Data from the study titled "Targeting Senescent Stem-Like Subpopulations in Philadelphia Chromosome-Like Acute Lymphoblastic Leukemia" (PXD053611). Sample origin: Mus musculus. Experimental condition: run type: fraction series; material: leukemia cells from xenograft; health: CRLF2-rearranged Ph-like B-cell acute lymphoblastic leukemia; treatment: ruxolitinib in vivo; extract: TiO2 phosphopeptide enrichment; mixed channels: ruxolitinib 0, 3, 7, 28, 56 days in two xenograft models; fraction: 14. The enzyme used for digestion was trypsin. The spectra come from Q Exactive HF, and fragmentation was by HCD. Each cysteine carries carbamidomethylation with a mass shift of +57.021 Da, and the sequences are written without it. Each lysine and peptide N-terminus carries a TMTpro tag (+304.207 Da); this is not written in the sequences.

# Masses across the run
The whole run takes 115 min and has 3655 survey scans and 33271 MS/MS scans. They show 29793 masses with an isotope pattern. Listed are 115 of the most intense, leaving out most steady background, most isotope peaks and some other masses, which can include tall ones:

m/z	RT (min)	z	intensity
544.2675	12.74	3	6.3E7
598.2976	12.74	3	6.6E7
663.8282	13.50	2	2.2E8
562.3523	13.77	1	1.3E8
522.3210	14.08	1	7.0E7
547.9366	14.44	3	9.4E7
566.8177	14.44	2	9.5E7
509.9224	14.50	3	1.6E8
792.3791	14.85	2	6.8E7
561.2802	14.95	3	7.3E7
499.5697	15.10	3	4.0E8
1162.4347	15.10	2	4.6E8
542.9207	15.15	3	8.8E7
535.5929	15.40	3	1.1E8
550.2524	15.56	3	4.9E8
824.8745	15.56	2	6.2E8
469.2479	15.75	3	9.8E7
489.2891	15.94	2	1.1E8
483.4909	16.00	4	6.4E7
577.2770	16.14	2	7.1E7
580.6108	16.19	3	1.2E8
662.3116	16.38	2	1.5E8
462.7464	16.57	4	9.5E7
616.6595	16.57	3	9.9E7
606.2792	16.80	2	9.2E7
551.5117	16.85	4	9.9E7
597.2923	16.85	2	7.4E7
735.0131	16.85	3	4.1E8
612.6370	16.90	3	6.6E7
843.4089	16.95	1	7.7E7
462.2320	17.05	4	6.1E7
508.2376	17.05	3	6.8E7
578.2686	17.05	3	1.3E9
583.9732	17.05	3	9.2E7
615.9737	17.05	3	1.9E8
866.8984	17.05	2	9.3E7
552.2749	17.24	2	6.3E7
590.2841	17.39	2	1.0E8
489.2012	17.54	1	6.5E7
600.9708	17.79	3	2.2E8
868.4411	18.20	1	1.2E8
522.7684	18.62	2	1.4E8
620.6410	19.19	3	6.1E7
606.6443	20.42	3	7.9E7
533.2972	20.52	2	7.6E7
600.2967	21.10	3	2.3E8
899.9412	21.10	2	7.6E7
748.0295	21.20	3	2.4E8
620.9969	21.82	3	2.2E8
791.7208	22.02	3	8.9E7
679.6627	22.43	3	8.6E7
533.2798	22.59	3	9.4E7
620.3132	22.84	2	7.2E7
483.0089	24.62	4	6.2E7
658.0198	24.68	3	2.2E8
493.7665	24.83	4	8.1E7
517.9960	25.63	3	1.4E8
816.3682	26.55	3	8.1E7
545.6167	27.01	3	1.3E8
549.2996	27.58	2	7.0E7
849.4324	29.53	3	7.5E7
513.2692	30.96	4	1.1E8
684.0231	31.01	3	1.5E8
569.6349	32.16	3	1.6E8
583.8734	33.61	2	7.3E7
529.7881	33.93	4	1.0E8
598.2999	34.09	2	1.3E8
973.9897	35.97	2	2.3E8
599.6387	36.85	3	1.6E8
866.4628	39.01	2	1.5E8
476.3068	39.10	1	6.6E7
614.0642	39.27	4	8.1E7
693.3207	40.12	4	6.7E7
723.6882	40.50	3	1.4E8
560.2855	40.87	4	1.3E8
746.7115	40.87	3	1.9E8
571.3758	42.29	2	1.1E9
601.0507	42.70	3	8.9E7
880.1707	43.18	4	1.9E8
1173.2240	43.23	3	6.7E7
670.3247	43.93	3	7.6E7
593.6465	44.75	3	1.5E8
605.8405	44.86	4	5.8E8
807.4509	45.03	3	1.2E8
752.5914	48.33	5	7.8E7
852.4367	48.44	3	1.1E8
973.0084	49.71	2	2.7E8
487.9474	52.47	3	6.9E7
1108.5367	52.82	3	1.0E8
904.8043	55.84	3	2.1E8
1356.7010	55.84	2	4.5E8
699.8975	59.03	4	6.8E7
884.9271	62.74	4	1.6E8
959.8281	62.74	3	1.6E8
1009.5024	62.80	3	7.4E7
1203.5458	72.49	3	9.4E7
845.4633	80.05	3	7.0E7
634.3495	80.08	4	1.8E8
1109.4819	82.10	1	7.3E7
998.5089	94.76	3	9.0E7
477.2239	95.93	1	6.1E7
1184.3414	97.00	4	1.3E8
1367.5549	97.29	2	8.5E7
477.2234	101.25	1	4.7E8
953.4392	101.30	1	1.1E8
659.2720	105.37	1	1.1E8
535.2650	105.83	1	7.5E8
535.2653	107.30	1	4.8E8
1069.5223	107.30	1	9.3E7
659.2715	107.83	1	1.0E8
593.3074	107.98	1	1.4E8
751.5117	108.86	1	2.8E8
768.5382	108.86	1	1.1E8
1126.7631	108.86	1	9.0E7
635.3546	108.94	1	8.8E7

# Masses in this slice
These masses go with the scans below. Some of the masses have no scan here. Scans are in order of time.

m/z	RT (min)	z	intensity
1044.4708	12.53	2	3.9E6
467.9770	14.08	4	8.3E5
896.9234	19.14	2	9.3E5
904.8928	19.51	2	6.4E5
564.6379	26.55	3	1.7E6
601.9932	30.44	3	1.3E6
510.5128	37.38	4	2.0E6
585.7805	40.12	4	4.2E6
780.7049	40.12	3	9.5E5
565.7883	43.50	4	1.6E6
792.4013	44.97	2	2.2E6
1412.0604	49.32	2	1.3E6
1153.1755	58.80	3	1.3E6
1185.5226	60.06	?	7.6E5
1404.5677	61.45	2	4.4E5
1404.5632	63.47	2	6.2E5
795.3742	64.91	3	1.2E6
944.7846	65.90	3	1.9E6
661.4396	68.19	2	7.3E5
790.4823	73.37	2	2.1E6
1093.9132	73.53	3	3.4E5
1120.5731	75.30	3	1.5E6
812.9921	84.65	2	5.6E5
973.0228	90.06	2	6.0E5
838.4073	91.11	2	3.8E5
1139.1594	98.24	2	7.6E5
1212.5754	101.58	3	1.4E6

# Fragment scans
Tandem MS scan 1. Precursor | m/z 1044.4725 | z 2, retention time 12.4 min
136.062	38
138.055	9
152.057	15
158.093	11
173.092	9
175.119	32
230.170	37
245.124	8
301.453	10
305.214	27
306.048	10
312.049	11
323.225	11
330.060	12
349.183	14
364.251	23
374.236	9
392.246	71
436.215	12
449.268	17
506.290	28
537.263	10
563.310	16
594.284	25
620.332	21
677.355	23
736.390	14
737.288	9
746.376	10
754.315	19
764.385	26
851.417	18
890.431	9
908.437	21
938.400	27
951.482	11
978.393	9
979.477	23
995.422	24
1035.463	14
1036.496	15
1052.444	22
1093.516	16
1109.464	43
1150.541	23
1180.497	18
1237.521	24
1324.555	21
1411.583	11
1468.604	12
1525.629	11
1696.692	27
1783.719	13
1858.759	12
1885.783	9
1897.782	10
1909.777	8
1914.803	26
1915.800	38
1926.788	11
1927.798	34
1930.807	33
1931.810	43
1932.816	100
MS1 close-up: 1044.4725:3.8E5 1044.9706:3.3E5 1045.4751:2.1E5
Top hit: SGGGGGSSGAGGGPSCGTSSSR
Reliability: 99%
Alternative assignments: none in contention
Assignments: 175.119: y1, 349.183: y3, 436.215: y4, 537.263: y5, 594.284: y6, 754.315: y7, 938.400: y9, 995.422: y10, 1052.444: y11, 1109.464: y12, 1180.497: y13, 1237.521: y14, 1324.555: y15, 1411.583: y16, 1468.604: y17, 1525.629: y18, 1696.692: y21, 392.246: b1, 449.268: b2, 506.290: b3, 563.310: b4, 620.332: b5, 677.355: b6, 764.385: b7, 851.417: b8, 908.437: b9, 979.477: b10, 1036.496: b11, 1093.516: b12, 1150.541: b13, 158.093: y1-NH3, 245.124: y2-NH3, 737.288: y7-NH3, 978.393: y10-NH3, 746.376: b7-H2O, 890.431: b9-H2O, 364.251: a1, 736.390: a7, 951.482: a10, 1035.463: parent-H2O(2+), 305.214: whole tag

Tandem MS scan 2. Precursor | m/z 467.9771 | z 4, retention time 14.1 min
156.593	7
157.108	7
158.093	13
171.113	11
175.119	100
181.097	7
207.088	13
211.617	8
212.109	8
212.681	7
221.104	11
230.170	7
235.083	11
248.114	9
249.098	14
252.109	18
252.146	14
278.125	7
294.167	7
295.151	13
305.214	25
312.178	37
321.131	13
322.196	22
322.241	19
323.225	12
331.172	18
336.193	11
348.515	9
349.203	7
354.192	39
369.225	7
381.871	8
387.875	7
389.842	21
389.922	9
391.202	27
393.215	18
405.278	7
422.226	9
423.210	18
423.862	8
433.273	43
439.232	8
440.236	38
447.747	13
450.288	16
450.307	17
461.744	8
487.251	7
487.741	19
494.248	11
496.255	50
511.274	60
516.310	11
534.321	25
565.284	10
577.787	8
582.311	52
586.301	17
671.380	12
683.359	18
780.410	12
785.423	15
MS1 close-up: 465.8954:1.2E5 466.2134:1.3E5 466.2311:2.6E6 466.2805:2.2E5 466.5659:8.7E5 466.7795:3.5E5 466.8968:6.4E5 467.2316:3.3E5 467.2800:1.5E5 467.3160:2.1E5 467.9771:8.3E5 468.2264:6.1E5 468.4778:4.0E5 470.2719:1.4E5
Top hit: QTHNHS[Phospho]PTAAQHR
Reliability: 99%
Alternative assignments: none in contention
Assignments: 175.119: y1, 312.178: y2, 156.593: y2(2+), 440.236: y3, 511.274: y4, 582.311: y5, 683.359: y6, 780.410: y7, 433.273: b1, 534.321: b2, 671.380: b3, 336.193: b3(2+), 785.423: b4, 393.215: b4(2+), 461.744: b5(2+), 157.108: y1-H2O, 158.093: y1-NH3, 294.167: y2-H2O, 295.151: y2-NH3, 422.226: y3-H2O, 423.210: y3-NH3, 212.109: y3-NH3(2+), 494.248: y4-NH3, 565.284: y5-NH3, 516.310: b2-H2O, 496.255: b6-H3PO4(2+), 405.278: a1, 252.109: int. HN, 305.214: whole tag

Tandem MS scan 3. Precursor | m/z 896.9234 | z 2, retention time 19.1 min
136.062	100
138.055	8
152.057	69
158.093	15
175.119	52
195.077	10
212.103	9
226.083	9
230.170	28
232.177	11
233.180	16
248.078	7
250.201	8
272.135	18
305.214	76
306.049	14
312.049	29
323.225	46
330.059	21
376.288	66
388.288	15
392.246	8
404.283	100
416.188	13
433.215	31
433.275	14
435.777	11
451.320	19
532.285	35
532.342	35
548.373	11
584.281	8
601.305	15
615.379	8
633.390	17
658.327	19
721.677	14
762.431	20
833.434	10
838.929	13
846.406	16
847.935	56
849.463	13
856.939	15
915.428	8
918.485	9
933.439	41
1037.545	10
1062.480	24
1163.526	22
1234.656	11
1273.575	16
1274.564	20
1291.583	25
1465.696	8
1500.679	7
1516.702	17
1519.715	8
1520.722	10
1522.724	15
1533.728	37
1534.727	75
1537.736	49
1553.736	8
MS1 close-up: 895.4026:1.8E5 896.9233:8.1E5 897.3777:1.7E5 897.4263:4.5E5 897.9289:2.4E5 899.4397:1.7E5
Top hit: VQTESSTGS[Phospho]VGSNR
Reliability: 99%
Alternative assignments: none in contention
Assignments: 175.119: y1, 433.215: y4, 532.285: y5, 404.283: b1, 532.342: b2, 633.390: b3, 762.431: b4, 849.463: b5, 1037.545: b7, 158.093: y1-NH3, 272.135: y2-NH3, 416.188: y4-NH3, 601.305: y6-H3PO4, 658.327: y7-H3PO4, 846.406: y9-H3PO4, 933.439: y10-H3PO4, 1062.480: y11-H3PO4, 1163.526: y12-H3PO4, 1291.583: y13-H3PO4, 615.379: b3-H2O, 918.485: b6-H2O, 376.288: a1, 847.935: parent-H3PO4(2+), 305.214: whole tag

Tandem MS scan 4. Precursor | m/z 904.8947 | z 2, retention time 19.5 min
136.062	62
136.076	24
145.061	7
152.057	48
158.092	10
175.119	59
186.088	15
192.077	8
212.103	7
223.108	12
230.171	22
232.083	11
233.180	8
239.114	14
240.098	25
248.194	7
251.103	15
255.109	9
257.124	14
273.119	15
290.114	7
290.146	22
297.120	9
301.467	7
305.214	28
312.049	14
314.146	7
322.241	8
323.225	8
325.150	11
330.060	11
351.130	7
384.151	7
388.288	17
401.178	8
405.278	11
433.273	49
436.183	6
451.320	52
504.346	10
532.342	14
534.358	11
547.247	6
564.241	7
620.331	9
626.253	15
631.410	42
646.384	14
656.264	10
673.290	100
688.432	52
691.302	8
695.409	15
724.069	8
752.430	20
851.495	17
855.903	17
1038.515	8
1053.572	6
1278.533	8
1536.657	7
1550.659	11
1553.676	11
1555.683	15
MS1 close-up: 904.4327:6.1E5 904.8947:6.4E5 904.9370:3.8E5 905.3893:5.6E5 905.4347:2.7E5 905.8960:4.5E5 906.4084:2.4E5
Top hit: QVNYNDGS[Phospho]QEDR
Reliability: 99%
Alternative assignments: none in contention
Assignments: 175.119: y1, 290.146: y2, 547.247: y4, 433.273: b1, 532.342: b2, 646.384: b3, 1038.515: b6, 158.092: y1-NH3, 273.119: y2-NH3, 401.178: y3-H2O, 673.290: y6-H3PO4, 1278.533: y11-H3PO4, 405.278: a1, 504.346: a2, 855.903: parent-H3PO4(2+), 136.076: imm(Y), 305.214: whole tag

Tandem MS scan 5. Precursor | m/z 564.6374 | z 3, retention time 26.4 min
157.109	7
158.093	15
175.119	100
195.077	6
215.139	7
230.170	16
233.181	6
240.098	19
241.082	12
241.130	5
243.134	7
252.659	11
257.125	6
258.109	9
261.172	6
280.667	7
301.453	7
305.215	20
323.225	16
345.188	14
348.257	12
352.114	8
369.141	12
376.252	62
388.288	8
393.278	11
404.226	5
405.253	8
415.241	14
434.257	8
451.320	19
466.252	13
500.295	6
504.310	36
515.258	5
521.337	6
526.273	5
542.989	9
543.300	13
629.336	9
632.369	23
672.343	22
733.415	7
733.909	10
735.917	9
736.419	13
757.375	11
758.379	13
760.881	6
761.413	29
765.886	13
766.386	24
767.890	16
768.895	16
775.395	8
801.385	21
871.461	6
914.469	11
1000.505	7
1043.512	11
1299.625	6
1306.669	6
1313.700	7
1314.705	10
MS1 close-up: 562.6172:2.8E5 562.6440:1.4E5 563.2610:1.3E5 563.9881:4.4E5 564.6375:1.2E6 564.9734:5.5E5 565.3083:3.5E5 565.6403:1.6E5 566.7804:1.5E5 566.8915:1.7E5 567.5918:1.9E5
Top hit: AQQELEEQTRR
Reliability: 99%
Alternative assignments: none in contention
Assignments: 175.119: y1, 280.667: y4(2+), 345.188: y5(2+), 466.252: y7(2+), 376.252: b1, 504.310: b2, 632.369: b3, 761.413: b4, 157.109: y1-H2O, 158.093: y1-NH3, 415.241: y3-NH3, 543.300: y4-NH3, 672.343: y5-NH3, 801.385: y6-NH3, 914.469: y7-NH3, 1043.512: y8-NH3, 1299.625: y10-NH3, 348.257: a1, 733.415: a4, 215.139: int. EL-CO, 240.098: int. QE-H2O, 243.134: int. EL, 257.125: int. QQ, 258.109: int. QE, 515.258: int. EQTR, 305.215: whole tag

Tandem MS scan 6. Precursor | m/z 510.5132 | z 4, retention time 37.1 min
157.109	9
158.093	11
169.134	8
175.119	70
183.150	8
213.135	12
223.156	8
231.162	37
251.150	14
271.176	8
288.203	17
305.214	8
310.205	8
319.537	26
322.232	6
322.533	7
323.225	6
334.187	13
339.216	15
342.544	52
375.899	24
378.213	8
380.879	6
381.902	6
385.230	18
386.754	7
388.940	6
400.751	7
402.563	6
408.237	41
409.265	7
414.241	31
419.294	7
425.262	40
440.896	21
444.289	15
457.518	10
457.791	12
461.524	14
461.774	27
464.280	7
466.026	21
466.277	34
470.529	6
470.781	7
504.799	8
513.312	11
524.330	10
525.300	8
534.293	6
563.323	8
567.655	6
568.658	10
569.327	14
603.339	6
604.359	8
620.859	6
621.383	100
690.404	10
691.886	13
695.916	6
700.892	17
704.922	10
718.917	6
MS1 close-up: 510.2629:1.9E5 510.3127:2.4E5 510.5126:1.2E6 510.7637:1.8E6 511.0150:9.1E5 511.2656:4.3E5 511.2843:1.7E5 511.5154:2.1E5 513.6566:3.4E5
Top hit: RPIERS[Phospho]QS[Phospho]PVHLR
Reliability: 99%
Alternative assignments: none in contention
Assignments: 175.119: y1, 288.203: y2, 425.262: y3, 213.135: y3(2+), 524.330: y4, 621.383: y5, 231.162: b1(2+), 400.751: b4(2+), 319.537: b5(3+), 157.109: y1-H2O, 158.093: y1-NH3, 271.176: y2-NH3, 408.237: y3-NH3, 604.359: y5-NH3, 690.404: y6-H3PO4, 513.312: b6-H3PO4(2+), 223.156: int. HL-CO, 251.150: int. HL, 334.187: int. PVH, 305.214: whole tag

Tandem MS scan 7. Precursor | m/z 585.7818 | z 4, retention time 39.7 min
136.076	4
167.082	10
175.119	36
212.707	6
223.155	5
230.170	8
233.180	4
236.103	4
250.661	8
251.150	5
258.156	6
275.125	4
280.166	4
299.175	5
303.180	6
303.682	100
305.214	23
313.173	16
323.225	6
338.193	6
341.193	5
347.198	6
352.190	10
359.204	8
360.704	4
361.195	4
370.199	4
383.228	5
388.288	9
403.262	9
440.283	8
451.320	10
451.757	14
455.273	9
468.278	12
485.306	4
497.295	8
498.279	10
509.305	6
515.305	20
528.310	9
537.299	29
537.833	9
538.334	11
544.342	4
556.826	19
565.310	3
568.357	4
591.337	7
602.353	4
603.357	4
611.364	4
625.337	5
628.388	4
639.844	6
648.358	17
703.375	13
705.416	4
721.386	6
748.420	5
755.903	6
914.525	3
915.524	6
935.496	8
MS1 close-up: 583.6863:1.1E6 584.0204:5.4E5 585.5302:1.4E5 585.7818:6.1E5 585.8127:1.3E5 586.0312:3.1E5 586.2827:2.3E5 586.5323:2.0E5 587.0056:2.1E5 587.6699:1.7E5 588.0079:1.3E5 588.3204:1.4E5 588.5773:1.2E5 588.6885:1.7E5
Top hit: YS[Phospho]PSQNS[Phospho]PIHHIPSRR
Reliability: 95%
Alternative assignments: none in contention
Assignments: 175.119: y1, 515.305: y4, 258.156: y4(2+), 628.388: y5, 383.228: y6(2+), 451.757: y7(2+), 556.826: y9(2+), 468.278: b1, 497.295: y4-H2O, 498.279: y4-NH3, 611.364: y5-NH3, 748.420: y6-NH3, 591.337: y10-H3PO4(2+), 648.358: y11-H3PO4(2+), 755.903: y13-H3PO4(2+), 537.299: b2-H3PO4, 721.386: b4-H3PO4, 440.283: a1, 341.193: int. PSR, 136.076: imm(Y), 305.214: whole tag

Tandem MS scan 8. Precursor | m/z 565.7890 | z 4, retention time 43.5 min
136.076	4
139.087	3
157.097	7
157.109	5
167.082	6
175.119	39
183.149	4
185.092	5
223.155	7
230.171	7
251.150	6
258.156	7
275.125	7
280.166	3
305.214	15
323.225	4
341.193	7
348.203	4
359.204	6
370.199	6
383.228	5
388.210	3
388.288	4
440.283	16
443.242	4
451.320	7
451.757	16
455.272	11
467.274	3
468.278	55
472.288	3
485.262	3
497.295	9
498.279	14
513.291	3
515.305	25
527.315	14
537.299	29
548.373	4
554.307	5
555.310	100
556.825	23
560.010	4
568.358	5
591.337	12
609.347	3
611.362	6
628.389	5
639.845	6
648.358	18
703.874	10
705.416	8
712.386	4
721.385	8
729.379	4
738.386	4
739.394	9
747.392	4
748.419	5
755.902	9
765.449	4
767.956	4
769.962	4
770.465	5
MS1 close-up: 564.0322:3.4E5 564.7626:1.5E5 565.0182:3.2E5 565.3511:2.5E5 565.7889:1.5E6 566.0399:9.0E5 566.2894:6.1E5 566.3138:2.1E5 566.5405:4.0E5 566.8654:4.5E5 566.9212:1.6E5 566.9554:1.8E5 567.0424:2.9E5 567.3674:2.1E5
Compared with scan 7, this peptide measures about 79.97 Da lighter. Shared peaks include that scan's b1, y1, y4, y4(2+), y5, y6(2+), y7(2+) and y9(2+).
Top hit: YSPSQNS[Phospho]PIHHIPSRR
Reliability: 99%
Alternative assignments: none in contention
Assignments: 175.119: y1, 515.305: y4, 258.156: y4(2+), 628.389: y5, 765.449: y6, 383.228: y6(2+), 451.757: y7(2+), 556.825: y9(2+), 468.278: b1, 555.310: b2, 739.394: b4, 157.109: y1-H2O, 497.295: y4-H2O, 498.279: y4-NH3, 611.362: y5-NH3, 748.419: y6-NH3, 443.242: y7-NH3(2+), 591.337: y10-H3PO4(2+), 648.358: y11-H3PO4(2+), 712.386: y12-H3PO4(2+), 755.902: y13-H3PO4(2+), 537.299: b2-H2O, 721.385: b4-H2O, 440.283: a1, 527.315: a2, 157.097: int. SP-CO, 167.082: int. SP-H2O, 185.092: int. SP, 223.155: int. IH-CO, 251.150: int. IH, 275.125: int. HH, 341.193: int. PSR, 348.203: int. PIH, 388.210: int. IHH, 485.262: int. PIHH, 136.076: imm(Y), 305.214: whole tag

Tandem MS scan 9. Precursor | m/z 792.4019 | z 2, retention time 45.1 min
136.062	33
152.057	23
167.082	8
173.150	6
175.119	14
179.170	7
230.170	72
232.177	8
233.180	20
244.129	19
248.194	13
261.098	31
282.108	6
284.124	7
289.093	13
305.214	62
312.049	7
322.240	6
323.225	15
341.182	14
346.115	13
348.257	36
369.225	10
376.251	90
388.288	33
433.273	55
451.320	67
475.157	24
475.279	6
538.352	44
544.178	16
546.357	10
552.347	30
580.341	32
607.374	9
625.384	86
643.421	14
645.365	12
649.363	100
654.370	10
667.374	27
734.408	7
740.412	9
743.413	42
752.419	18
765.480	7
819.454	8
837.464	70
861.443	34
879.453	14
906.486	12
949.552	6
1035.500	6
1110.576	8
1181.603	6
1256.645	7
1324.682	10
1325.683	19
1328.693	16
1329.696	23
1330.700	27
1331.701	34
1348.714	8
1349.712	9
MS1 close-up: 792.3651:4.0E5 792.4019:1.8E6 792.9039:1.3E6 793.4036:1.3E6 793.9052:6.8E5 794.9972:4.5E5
Top hit: AGFS[Phospho]PDSSK
Reliability: 99%
Alternative assignments: none in contention
Assignments: 451.320: y1, 538.352: y2, 625.384: y3, 740.412: y4, 837.464: y5, 376.251: b1, 433.273: b2, 580.341: b3, 607.374: y3-H2O, 819.454: y5-H2O, 906.486: y6-H3PO4, 1110.576: y8-H3PO4, 649.363: b4-H3PO4, 861.443: b6-H3PO4, 1035.500: b8-H3PO4, 348.257: a1, 552.347: a3, 743.413: parent-H3PO4(2+), 305.214: whole tag

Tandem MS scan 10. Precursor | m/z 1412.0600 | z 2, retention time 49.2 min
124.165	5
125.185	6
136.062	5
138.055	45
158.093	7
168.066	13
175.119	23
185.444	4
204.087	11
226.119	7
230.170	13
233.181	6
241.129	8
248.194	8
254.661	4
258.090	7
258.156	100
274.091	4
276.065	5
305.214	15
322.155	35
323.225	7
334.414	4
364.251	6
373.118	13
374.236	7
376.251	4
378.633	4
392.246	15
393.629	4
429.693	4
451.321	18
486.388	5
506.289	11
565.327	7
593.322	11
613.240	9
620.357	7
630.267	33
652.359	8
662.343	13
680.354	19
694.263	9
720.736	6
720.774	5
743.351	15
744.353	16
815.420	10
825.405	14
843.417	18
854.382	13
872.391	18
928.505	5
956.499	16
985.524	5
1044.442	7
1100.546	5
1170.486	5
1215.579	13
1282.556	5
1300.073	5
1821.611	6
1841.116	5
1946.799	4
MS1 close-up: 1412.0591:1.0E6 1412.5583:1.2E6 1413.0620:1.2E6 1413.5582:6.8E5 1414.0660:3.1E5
Top hit: SNSSYLGSDEM[Oxidation]GS[Phospho]GDELPCDM[Oxidation]R
Reliability: 98%
Alternative assignments: none in contention
Assignments: 175.119: y1, 322.155: y2, 694.263: y5, 392.246: b1, 506.289: b2, 593.322: b3, 680.354: b4, 843.417: b5, 956.499: b6, 1100.546: b8, 1215.579: b9, 158.093: y1-NH3, 258.156: y2-CH4SO, 630.267: y5-CH4SO, 743.351: y6-CH4SO, 872.391: y7-CH4SO, 1044.442: y9-CH4SO, 662.343: b4-H2O, 825.405: b5-H2O, 364.251: a1, 565.327: a3, 652.359: a4, 815.420: a5, 928.505: a6, 373.118: int. PCD, 305.214: whole tag

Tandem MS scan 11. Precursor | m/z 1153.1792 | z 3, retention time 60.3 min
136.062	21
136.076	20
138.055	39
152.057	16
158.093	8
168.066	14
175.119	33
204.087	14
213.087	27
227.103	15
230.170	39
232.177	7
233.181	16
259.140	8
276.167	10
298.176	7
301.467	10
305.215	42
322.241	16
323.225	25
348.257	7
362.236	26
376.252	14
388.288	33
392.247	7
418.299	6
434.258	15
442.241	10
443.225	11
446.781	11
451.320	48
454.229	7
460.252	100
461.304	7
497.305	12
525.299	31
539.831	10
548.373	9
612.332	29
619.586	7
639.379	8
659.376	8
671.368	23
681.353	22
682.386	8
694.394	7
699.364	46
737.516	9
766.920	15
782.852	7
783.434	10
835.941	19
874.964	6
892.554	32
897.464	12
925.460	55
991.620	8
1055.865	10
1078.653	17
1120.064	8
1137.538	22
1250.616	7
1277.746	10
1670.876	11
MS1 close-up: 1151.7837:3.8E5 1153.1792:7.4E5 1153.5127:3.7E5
Top hit: GYSSPEPDIQDS[Phospho]S[Phospho]GS[Phospho]EAQSVKPSTR
Reliability: 95%
Alternative assignments: none in contention
Assignments: 175.119: y1, 276.167: y2, 460.252: y4, 892.554: y5, 446.781: y5(2+), 991.620: y6, 1078.653: y7, 539.831: y7(2+), 1277.746: y9, 639.379: y9(2+), 362.236: b1, 525.299: b2, 612.332: b3, 699.364: b4, 925.460: b6, 1137.538: b8, 1250.616: b9, 158.093: y1-NH3, 259.140: y2-NH3, 442.241: y4-H2O, 443.225: y4-NH3, 766.920: y12-H3PO4(2+), 681.353: b4-H2O, 497.305: a2, 671.368: a4, 897.464: a6, 213.087: int. PD, 227.103: int. PE, 454.229: int. PDIQ, 136.076: imm(Y), 305.215: whole tag

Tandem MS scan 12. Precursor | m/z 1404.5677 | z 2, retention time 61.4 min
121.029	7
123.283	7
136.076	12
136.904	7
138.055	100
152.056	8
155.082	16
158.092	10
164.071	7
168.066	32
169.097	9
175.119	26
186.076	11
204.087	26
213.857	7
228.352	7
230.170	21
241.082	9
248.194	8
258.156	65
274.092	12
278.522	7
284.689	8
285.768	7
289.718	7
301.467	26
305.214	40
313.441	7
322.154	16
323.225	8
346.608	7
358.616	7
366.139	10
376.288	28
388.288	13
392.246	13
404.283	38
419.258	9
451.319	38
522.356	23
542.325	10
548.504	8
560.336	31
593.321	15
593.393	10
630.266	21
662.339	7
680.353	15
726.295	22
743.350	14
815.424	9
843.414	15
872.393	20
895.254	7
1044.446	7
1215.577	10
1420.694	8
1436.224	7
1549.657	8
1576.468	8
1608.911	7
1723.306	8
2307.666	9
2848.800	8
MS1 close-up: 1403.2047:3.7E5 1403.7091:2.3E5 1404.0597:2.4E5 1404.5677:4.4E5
Top hit: SNSSYLGSDEMGS[Phospho]GDELPCDM[Oxidation]R isolated at M+1
Reliability: 75%
Alternative assignments: SNSSYLGS[Phospho]DEMGSGDELPCDM[Oxidation]R isolated at M+1 15%
Same sequence; the site is what is uncertain.
Assignments for the first candidate: 175.119: y1, 322.154: y2, 392.246: b1, 593.321: b3, 680.353: b4, 843.414: b5, 1215.577: b9, 158.092: y1-NH3, 258.156: y2-CH4SO, 630.266: y5-CH4SO, 743.350: y6-CH4SO, 872.393: y7-CH4SO, 1044.446: y9-CH4SO, 662.339: b4-H2O, 815.424: a5, 136.076: imm(Y), 305.214: whole tag

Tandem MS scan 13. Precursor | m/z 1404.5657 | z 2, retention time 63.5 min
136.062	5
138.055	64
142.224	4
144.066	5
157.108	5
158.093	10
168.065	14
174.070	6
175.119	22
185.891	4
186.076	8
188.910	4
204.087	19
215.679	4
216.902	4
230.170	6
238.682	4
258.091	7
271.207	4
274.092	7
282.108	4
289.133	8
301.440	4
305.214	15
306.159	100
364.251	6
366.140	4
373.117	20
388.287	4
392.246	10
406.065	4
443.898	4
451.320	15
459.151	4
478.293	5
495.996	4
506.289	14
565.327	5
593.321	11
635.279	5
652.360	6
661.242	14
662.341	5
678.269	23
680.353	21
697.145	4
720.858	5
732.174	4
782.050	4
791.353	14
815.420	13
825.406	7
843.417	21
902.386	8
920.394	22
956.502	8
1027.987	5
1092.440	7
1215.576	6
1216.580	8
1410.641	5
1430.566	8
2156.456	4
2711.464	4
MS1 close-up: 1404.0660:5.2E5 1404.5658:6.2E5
Top hit: SNSSYLGSDEM[Oxidation]GS[Phospho]GDELPCDMR isolated at M+1
Reliability: 90%
Alternative assignments: SNSSYLGS[Phospho]DEM[Oxidation]GSGDELPCDMR isolated at M+1 5%
Same sequence; the site is what is uncertain.
Assignments for the first candidate: 175.119: y1, 306.159: y2, 678.269: y5, 791.353: y6, 920.394: y7, 1092.440: y9, 392.246: b1, 506.289: b2, 593.321: b3, 680.353: b4, 843.417: b5, 956.502: b6, 1215.576: b9, 157.108: y1-H2O, 158.093: y1-NH3, 289.133: y2-NH3, 661.242: y5-NH3, 902.386: y7-H2O, 662.341: b4-H2O, 825.406: b5-H2O, 364.251: a1, 478.293: a2, 565.327: a3, 652.360: a4, 815.420: a5, 258.091: int. PC, 373.117: int. PCD, 305.214: whole tag, 1216.580: b9 isotope

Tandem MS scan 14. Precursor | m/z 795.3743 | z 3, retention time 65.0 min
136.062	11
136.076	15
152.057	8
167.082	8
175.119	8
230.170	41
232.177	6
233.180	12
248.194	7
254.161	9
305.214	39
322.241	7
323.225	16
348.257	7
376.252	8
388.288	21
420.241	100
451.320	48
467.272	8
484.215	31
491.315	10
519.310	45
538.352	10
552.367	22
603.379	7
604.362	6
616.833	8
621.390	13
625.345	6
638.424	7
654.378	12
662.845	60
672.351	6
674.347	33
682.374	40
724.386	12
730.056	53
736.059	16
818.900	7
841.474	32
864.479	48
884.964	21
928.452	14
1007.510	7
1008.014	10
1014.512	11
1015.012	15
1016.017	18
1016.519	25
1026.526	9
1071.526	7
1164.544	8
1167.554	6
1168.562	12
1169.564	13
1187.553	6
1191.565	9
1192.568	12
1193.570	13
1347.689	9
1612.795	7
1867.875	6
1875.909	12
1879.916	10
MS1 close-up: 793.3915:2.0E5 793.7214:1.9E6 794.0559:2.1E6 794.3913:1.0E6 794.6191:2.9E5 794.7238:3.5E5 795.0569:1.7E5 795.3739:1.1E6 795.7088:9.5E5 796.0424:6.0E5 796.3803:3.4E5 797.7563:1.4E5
Top hit: DVYLS[Phospho]PRDDGYS[Phospho]TK
Reliability: 98%
Alternative assignments: none in contention
Assignments: 451.320: y1, 552.367: y2, 420.241: b1, 519.310: b2, 682.374: b3, 621.390: y3-H3PO4, 841.474: y5-H3PO4, 1071.526: y7-H3PO4, 662.845: y9-H3PO4(2+), 864.479: b5-H3PO4, 616.833: b8-H3PO4(2+), 1347.689: b9-H3PO4, 674.347: b9-H3PO4(2+), 491.315: a2, 654.378: a3, 254.161: int. PR, 484.215: int. PRDD, 136.076: imm(Y), 305.214: whole tag

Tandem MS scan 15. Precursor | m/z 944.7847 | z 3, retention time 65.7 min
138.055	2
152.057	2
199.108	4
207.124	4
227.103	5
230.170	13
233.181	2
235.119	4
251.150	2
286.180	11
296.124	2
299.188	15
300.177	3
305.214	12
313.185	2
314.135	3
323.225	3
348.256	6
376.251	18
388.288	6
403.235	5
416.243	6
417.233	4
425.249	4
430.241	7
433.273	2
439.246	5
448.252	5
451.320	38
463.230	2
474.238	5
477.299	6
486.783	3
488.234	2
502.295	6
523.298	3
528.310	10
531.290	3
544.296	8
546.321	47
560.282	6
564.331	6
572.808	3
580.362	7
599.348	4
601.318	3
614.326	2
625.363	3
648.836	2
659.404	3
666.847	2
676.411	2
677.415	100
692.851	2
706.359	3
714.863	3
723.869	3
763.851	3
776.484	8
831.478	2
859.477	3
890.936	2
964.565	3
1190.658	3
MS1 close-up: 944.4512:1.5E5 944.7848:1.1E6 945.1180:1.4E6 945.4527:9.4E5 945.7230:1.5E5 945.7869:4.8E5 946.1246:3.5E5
Top hit: ATS[Phospho]PPHLDGTS[Phospho]NPESTVPEK
Reliability: 50%
Alternative assignments: ATS[Phospho]PPHLDGT[Phospho]SNPESTVPEK 30%; ATSPPHLDGT[Phospho]S[Phospho]NPESTVPEK 15%
Same sequence; the site is what is uncertain.
Assignments for the first candidate: 451.320: y1, 580.362: y2, 677.415: y3, 776.484: y4, 964.565: y6, 1190.658: y8, 376.251: b1, 477.299: b2, 488.234: b6(2+), 659.404: y3-H2O, 546.321: b3-H3PO4, 439.246: b6-H3PO4(2+), 348.256: a1, 199.108: int. PE-CO, 207.124: int. PH-CO, 227.103: int. PE, 235.119: int. PH, 251.150: int. HL, 296.124: int. PES-H2O, 314.135: int. PES, 463.230: int. PHLD, 560.282: int. PPHLD, 305.214: whole tag

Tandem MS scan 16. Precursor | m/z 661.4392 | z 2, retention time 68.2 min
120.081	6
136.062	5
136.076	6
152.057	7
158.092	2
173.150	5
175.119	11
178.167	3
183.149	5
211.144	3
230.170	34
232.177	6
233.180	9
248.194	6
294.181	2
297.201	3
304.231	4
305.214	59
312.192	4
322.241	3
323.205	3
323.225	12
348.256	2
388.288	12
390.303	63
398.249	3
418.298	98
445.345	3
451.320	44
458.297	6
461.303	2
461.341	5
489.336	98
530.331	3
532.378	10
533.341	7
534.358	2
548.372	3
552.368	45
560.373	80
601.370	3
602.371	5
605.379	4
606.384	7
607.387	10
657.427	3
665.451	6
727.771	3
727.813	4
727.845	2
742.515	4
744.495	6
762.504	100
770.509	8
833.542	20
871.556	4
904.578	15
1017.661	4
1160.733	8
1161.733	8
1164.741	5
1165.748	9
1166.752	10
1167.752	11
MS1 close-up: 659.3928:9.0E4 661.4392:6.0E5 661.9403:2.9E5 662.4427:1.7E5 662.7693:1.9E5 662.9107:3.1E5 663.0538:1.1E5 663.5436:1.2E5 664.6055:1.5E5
Top hit: ALAPLTK
Reliability: 60%
Alternative assignments: AALPLTK 15%; another sequence or form 25%
The order of two neighbouring residues is in doubt.
Assignments for the first candidate: 451.320: y1, 552.368: y2, 665.451: y3, 762.504: y4, 833.542: y5, 489.336: b2, 560.373: b3, 657.427: b4, 770.509: b5, 871.556: b6, 534.358: y2-H2O, 744.495: y4-H2O, 348.256: a1, 461.341: a2, 532.378: a3, 742.515: a5, 183.149: int. PL-CO, 211.144: int. PL, 294.181: int. PLT-H2O, 312.192: int. PLT, 305.214: whole tag

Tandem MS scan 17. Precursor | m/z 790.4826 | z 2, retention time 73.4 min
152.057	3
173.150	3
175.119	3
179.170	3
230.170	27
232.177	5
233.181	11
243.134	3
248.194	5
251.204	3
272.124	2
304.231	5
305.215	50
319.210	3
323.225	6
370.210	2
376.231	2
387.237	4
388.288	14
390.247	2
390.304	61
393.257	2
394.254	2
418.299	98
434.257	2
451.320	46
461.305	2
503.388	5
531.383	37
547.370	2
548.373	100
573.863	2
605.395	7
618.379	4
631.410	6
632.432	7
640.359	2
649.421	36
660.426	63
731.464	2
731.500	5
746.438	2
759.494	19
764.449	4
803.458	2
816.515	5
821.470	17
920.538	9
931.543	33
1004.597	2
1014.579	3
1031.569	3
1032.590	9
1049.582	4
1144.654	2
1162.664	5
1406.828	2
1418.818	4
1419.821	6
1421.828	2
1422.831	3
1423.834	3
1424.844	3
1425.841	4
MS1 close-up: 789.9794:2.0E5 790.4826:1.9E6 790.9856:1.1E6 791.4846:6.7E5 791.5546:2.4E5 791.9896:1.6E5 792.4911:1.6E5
Top hit: IIEVGDTPK
Reliability: 99%
Alternative assignments: none in contention
Assignments: 451.320: y1, 548.373: y2, 649.421: y3, 764.449: y4, 821.470: y5, 920.538: y6, 1049.582: y7, 1162.664: y8, 418.299: b1, 531.383: b2, 660.426: b3, 759.494: b4, 816.515: b5, 931.543: b6, 1032.590: b7, 631.410: y3-H2O, 746.438: y4-H2O, 803.458: y5-H2O, 1031.569: y7-H2O, 1144.654: y8-H2O, 1014.579: b7-H2O, 390.304: a1, 503.388: a2, 632.432: a3, 731.500: a4, 1004.597: a7, 243.134: int. IE, 272.124: int. VGD, 305.215: whole tag

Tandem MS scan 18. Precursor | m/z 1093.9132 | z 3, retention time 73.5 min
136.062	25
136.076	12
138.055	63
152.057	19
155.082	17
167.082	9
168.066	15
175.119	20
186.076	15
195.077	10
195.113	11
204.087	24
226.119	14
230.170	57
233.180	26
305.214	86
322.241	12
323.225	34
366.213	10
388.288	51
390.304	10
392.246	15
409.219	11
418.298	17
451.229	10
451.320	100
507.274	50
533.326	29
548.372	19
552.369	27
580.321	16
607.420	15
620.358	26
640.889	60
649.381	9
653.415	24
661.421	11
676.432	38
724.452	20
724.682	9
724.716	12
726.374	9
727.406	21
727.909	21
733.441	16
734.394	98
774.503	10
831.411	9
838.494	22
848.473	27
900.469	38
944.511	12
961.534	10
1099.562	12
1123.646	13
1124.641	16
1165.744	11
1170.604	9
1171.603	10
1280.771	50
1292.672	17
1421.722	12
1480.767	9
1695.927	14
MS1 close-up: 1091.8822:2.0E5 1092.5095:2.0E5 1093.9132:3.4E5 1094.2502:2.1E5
Top hit: SDILKDPPS[Phospho]EANSIQSANATTK
Reliability: 40%
Alternative assignments: SDILKDPPSEANS[Phospho]IQSANATTK 30%; SDILKDPPSEANSIQS[Phospho]ANATTK 25%
Same sequence; the site is what is uncertain.
Assignments for the first candidate: 451.320: y1, 552.369: y2, 653.415: y3, 724.452: y4, 838.494: y5, 392.246: b1, 507.274: b2, 620.358: b3, 733.441: b4, 1165.744: b5, 1280.771: b6, 640.889: b6(2+), 661.421: int. LKD, 774.503: int. DILK, 305.214: whole tag

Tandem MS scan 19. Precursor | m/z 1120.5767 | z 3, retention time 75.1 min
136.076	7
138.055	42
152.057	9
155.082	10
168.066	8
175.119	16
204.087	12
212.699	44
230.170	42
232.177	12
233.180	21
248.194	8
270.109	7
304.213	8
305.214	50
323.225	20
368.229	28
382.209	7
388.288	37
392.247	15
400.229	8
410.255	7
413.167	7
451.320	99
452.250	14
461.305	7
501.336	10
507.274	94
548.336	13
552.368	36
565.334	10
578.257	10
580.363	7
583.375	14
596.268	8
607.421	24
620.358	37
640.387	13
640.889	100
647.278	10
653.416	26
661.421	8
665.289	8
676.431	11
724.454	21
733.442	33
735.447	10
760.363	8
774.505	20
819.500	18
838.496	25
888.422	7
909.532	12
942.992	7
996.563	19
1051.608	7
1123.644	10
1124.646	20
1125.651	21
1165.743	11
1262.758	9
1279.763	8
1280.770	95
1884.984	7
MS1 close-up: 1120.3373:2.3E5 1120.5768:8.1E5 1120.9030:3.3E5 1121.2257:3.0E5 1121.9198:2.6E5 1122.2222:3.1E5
Top hit: SDILKDPPS[Phospho]EANS[Phospho]IQSANATTK
Reliability: 95%
Alternative assignments: none in contention
Assignments: 451.320: y1, 552.368: y2, 653.416: y3, 724.454: y4, 838.496: y5, 909.532: y6, 996.563: y7, 392.247: b1, 507.274: b2, 620.358: b3, 733.442: b4, 1165.743: b5, 583.375: b5(2+), 1280.770: b6, 640.889: b6(2+), 1262.758: b6-H2O, 548.336: int. KD, 661.421: int. LKD, 774.505: int. DILK, 305.214: whole tag

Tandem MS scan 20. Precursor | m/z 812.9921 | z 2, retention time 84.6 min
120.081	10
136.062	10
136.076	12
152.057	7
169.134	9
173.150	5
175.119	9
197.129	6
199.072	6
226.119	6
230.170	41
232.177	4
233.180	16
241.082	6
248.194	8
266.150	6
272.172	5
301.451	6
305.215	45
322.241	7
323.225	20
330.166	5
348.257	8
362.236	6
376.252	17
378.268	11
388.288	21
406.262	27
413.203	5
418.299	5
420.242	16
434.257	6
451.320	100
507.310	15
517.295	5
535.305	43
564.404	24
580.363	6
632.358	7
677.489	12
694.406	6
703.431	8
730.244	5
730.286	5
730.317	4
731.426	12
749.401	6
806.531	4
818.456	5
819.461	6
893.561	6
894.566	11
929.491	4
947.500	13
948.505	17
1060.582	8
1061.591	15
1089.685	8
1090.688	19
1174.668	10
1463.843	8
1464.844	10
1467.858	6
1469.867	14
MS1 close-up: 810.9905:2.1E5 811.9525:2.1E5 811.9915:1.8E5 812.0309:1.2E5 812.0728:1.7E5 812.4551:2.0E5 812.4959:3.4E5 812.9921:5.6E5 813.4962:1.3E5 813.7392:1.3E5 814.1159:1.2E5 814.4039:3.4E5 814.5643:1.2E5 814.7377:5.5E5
Top hit: ETNLGEIIK
Reliability: 99%
Alternative assignments: none in contention
Assignments: 451.320: y1, 564.404: y2, 677.489: y3, 806.531: y4, 1090.688: y7, 434.257: b1, 535.305: b2, 819.461: b5, 948.505: b6, 1174.668: b8, 517.295: b2-H2O, 406.262: a1, 507.310: a2, 305.215: whole tag

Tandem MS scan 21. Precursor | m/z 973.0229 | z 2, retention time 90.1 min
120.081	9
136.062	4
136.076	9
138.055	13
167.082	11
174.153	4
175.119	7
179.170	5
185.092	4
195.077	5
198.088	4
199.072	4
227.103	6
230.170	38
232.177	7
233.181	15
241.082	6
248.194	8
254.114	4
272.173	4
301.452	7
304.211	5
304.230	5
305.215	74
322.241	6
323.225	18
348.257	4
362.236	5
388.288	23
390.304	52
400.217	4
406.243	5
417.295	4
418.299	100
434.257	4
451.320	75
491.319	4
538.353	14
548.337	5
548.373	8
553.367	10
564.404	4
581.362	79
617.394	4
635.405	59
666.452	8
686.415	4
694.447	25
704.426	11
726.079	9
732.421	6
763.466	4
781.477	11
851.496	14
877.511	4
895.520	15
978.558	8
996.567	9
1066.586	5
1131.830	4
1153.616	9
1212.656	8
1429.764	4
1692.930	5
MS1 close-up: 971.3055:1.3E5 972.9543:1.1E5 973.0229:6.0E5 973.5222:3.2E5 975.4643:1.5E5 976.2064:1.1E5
Top hit: IYISNTFS[Phospho]PSK
Reliability: 99%
Alternative assignments: none in contention
Assignments: 451.320: y1, 538.353: y2, 635.405: y3, 418.299: b1, 581.362: b2, 694.447: b3, 781.477: b4, 895.520: b5, 996.567: b6, 617.394: y3-H2O, 704.426: y4-H3PO4, 851.496: y5-H3PO4, 1066.586: y7-H3PO4, 1153.616: y8-H3PO4, 1429.764: y10-H3PO4, 763.466: b4-H2O, 877.511: b5-H2O, 978.558: b6-H2O, 1212.656: b8-H3PO4, 390.304: a1, 553.367: a2, 666.452: a3, 167.082: int. PS-H2O, 185.092: int. PS, 120.081: imm(F), 136.076: imm(Y), 305.215: whole tag

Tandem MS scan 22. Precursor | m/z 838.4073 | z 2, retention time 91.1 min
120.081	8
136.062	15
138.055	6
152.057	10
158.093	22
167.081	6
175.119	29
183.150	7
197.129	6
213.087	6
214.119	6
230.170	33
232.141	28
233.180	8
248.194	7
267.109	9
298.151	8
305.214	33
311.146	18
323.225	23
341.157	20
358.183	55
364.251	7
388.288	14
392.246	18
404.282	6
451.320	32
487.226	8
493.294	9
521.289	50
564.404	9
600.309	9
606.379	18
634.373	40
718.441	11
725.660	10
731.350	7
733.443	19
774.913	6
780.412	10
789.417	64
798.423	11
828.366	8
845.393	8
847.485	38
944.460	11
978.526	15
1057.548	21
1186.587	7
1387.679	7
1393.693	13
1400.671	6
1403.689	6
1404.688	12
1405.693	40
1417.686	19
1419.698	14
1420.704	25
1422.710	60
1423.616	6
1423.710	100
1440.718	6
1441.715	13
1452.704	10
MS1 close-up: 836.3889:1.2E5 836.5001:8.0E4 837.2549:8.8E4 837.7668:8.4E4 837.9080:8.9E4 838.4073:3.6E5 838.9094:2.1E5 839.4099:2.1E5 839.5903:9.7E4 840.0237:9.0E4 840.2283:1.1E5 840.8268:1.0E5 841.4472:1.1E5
Top hit: SEIVNMLEGS[Phospho]GR
Reliability: 99%
Alternative assignments: none in contention
Assignments: 175.119: y1, 232.141: y2, 392.246: b1, 521.289: b2, 634.373: b3, 733.443: b4, 847.485: b5, 978.526: b6, 158.093: y1-NH3, 358.183: y4-H3PO4, 487.226: y5-H3PO4, 600.309: y6-H3PO4, 731.350: y7-H3PO4, 845.393: y8-H3PO4, 944.460: y9-H3PO4, 1057.548: y10-H3PO4, 1186.587: y11-H3PO4, 364.251: a1, 493.294: a2, 606.379: a3, 789.417: parent-H3PO4(2+), 214.119: int. VN, 305.214: whole tag

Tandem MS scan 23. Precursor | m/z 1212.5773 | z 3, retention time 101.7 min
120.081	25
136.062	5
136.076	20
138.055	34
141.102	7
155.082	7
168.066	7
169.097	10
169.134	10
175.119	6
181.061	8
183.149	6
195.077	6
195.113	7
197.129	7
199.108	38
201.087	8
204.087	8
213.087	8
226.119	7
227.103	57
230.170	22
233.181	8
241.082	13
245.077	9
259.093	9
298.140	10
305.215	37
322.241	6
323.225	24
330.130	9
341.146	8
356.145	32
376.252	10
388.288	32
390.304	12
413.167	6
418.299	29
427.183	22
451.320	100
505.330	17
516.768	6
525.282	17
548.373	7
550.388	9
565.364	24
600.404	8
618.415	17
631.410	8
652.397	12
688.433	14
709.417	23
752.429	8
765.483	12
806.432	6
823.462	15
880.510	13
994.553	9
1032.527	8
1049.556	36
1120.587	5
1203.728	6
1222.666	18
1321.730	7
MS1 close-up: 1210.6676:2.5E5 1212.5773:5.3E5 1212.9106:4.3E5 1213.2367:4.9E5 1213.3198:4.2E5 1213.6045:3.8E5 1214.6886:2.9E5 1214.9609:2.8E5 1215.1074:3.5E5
Top hit: ISIFDNLDVVS[Phospho]EDEEAPEEAPENGSNK
Reliability: 99%
Alternative assignments: none in contention
Assignments: 451.320: y1, 565.364: y2, 652.397: y3, 709.417: y4, 823.462: y5, 1049.556: y7, 525.282: y7(2+), 1120.587: y8, 418.299: b1, 505.330: b2, 618.415: b3, 765.483: b4, 880.510: b5, 994.553: b6, 1222.666: b8, 1321.730: b9, 806.432: y5-NH3, 1032.527: y7-NH3, 516.768: y7-NH3(2+), 600.404: b3-H2O, 390.304: a1, 141.102: int. AP-CO, 169.097: int. AP, 199.108: int. PE-CO, 201.087: int. EA, 227.103: int. PE, 241.082: int. EE-H2O, 245.077: int. ED, 259.093: int. EE, 298.140: int. EAP, 330.130: int. EEA, 341.146: int. PEN, 356.145: int. PEE, 427.183: int. EEAP, 120.081: imm(F), 305.215: whole tag

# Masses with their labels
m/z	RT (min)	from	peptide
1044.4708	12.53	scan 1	SGGGGGSSGAGGGPSCGTSSSR
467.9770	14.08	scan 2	QTHNHS[Phospho]PTAAQHR
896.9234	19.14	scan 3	VQTESSTGS[Phospho]VGSNR
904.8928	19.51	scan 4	QVNYNDGS[Phospho]QEDR
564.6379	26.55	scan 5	AQQELEEQTRR
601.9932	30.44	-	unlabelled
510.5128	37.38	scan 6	RPIERS[Phospho]QS[Phospho]PVHLR
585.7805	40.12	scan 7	YS[Phospho]PSQNS[Phospho]PIHHIPSRR
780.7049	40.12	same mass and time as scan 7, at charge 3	YS[Phospho]PSQNS[Phospho]PIHHIPSRR
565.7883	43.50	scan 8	YSPSQNS[Phospho]PIHHIPSRR
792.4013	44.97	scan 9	AGFS[Phospho]PDSSK
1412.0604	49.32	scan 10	SNSSYLGSDEM[Oxidation]GS[Phospho]GDELPCDM[Oxidation]R
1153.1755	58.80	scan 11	GYSSPEPDIQDS[Phospho]S[Phospho]GS[Phospho]EAQSVKPSTR
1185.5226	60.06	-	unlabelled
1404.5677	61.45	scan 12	SNSSYLGSDEMGS[Phospho]GDELPCDM[Oxidation]R isolated at M+1 (site uncertain)
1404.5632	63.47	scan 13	SNSSYLGSDEM[Oxidation]GS[Phospho]GDELPCDMR isolated at M+1 (site uncertain)
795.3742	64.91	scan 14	DVYLS[Phospho]PRDDGYS[Phospho]TK
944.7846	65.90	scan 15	ATS[Phospho]PPHLDGTS[Phospho]NPESTVPEK (site uncertain)
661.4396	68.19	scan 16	ALAPLTK (uncertain)
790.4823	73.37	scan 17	IIEVGDTPK
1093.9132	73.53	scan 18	SDILKDPPS[Phospho]EANSIQSANATTK (site uncertain)
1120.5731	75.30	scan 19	SDILKDPPS[Phospho]EANS[Phospho]IQSANATTK
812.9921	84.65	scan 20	ETNLGEIIK
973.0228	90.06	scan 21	IYISNTFS[Phospho]PSK
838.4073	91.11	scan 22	SEIVNMLEGS[Phospho]GR
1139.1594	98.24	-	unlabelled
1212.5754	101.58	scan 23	ISIFDNLDVVS[Phospho]EDEEAPEEAPENGSNK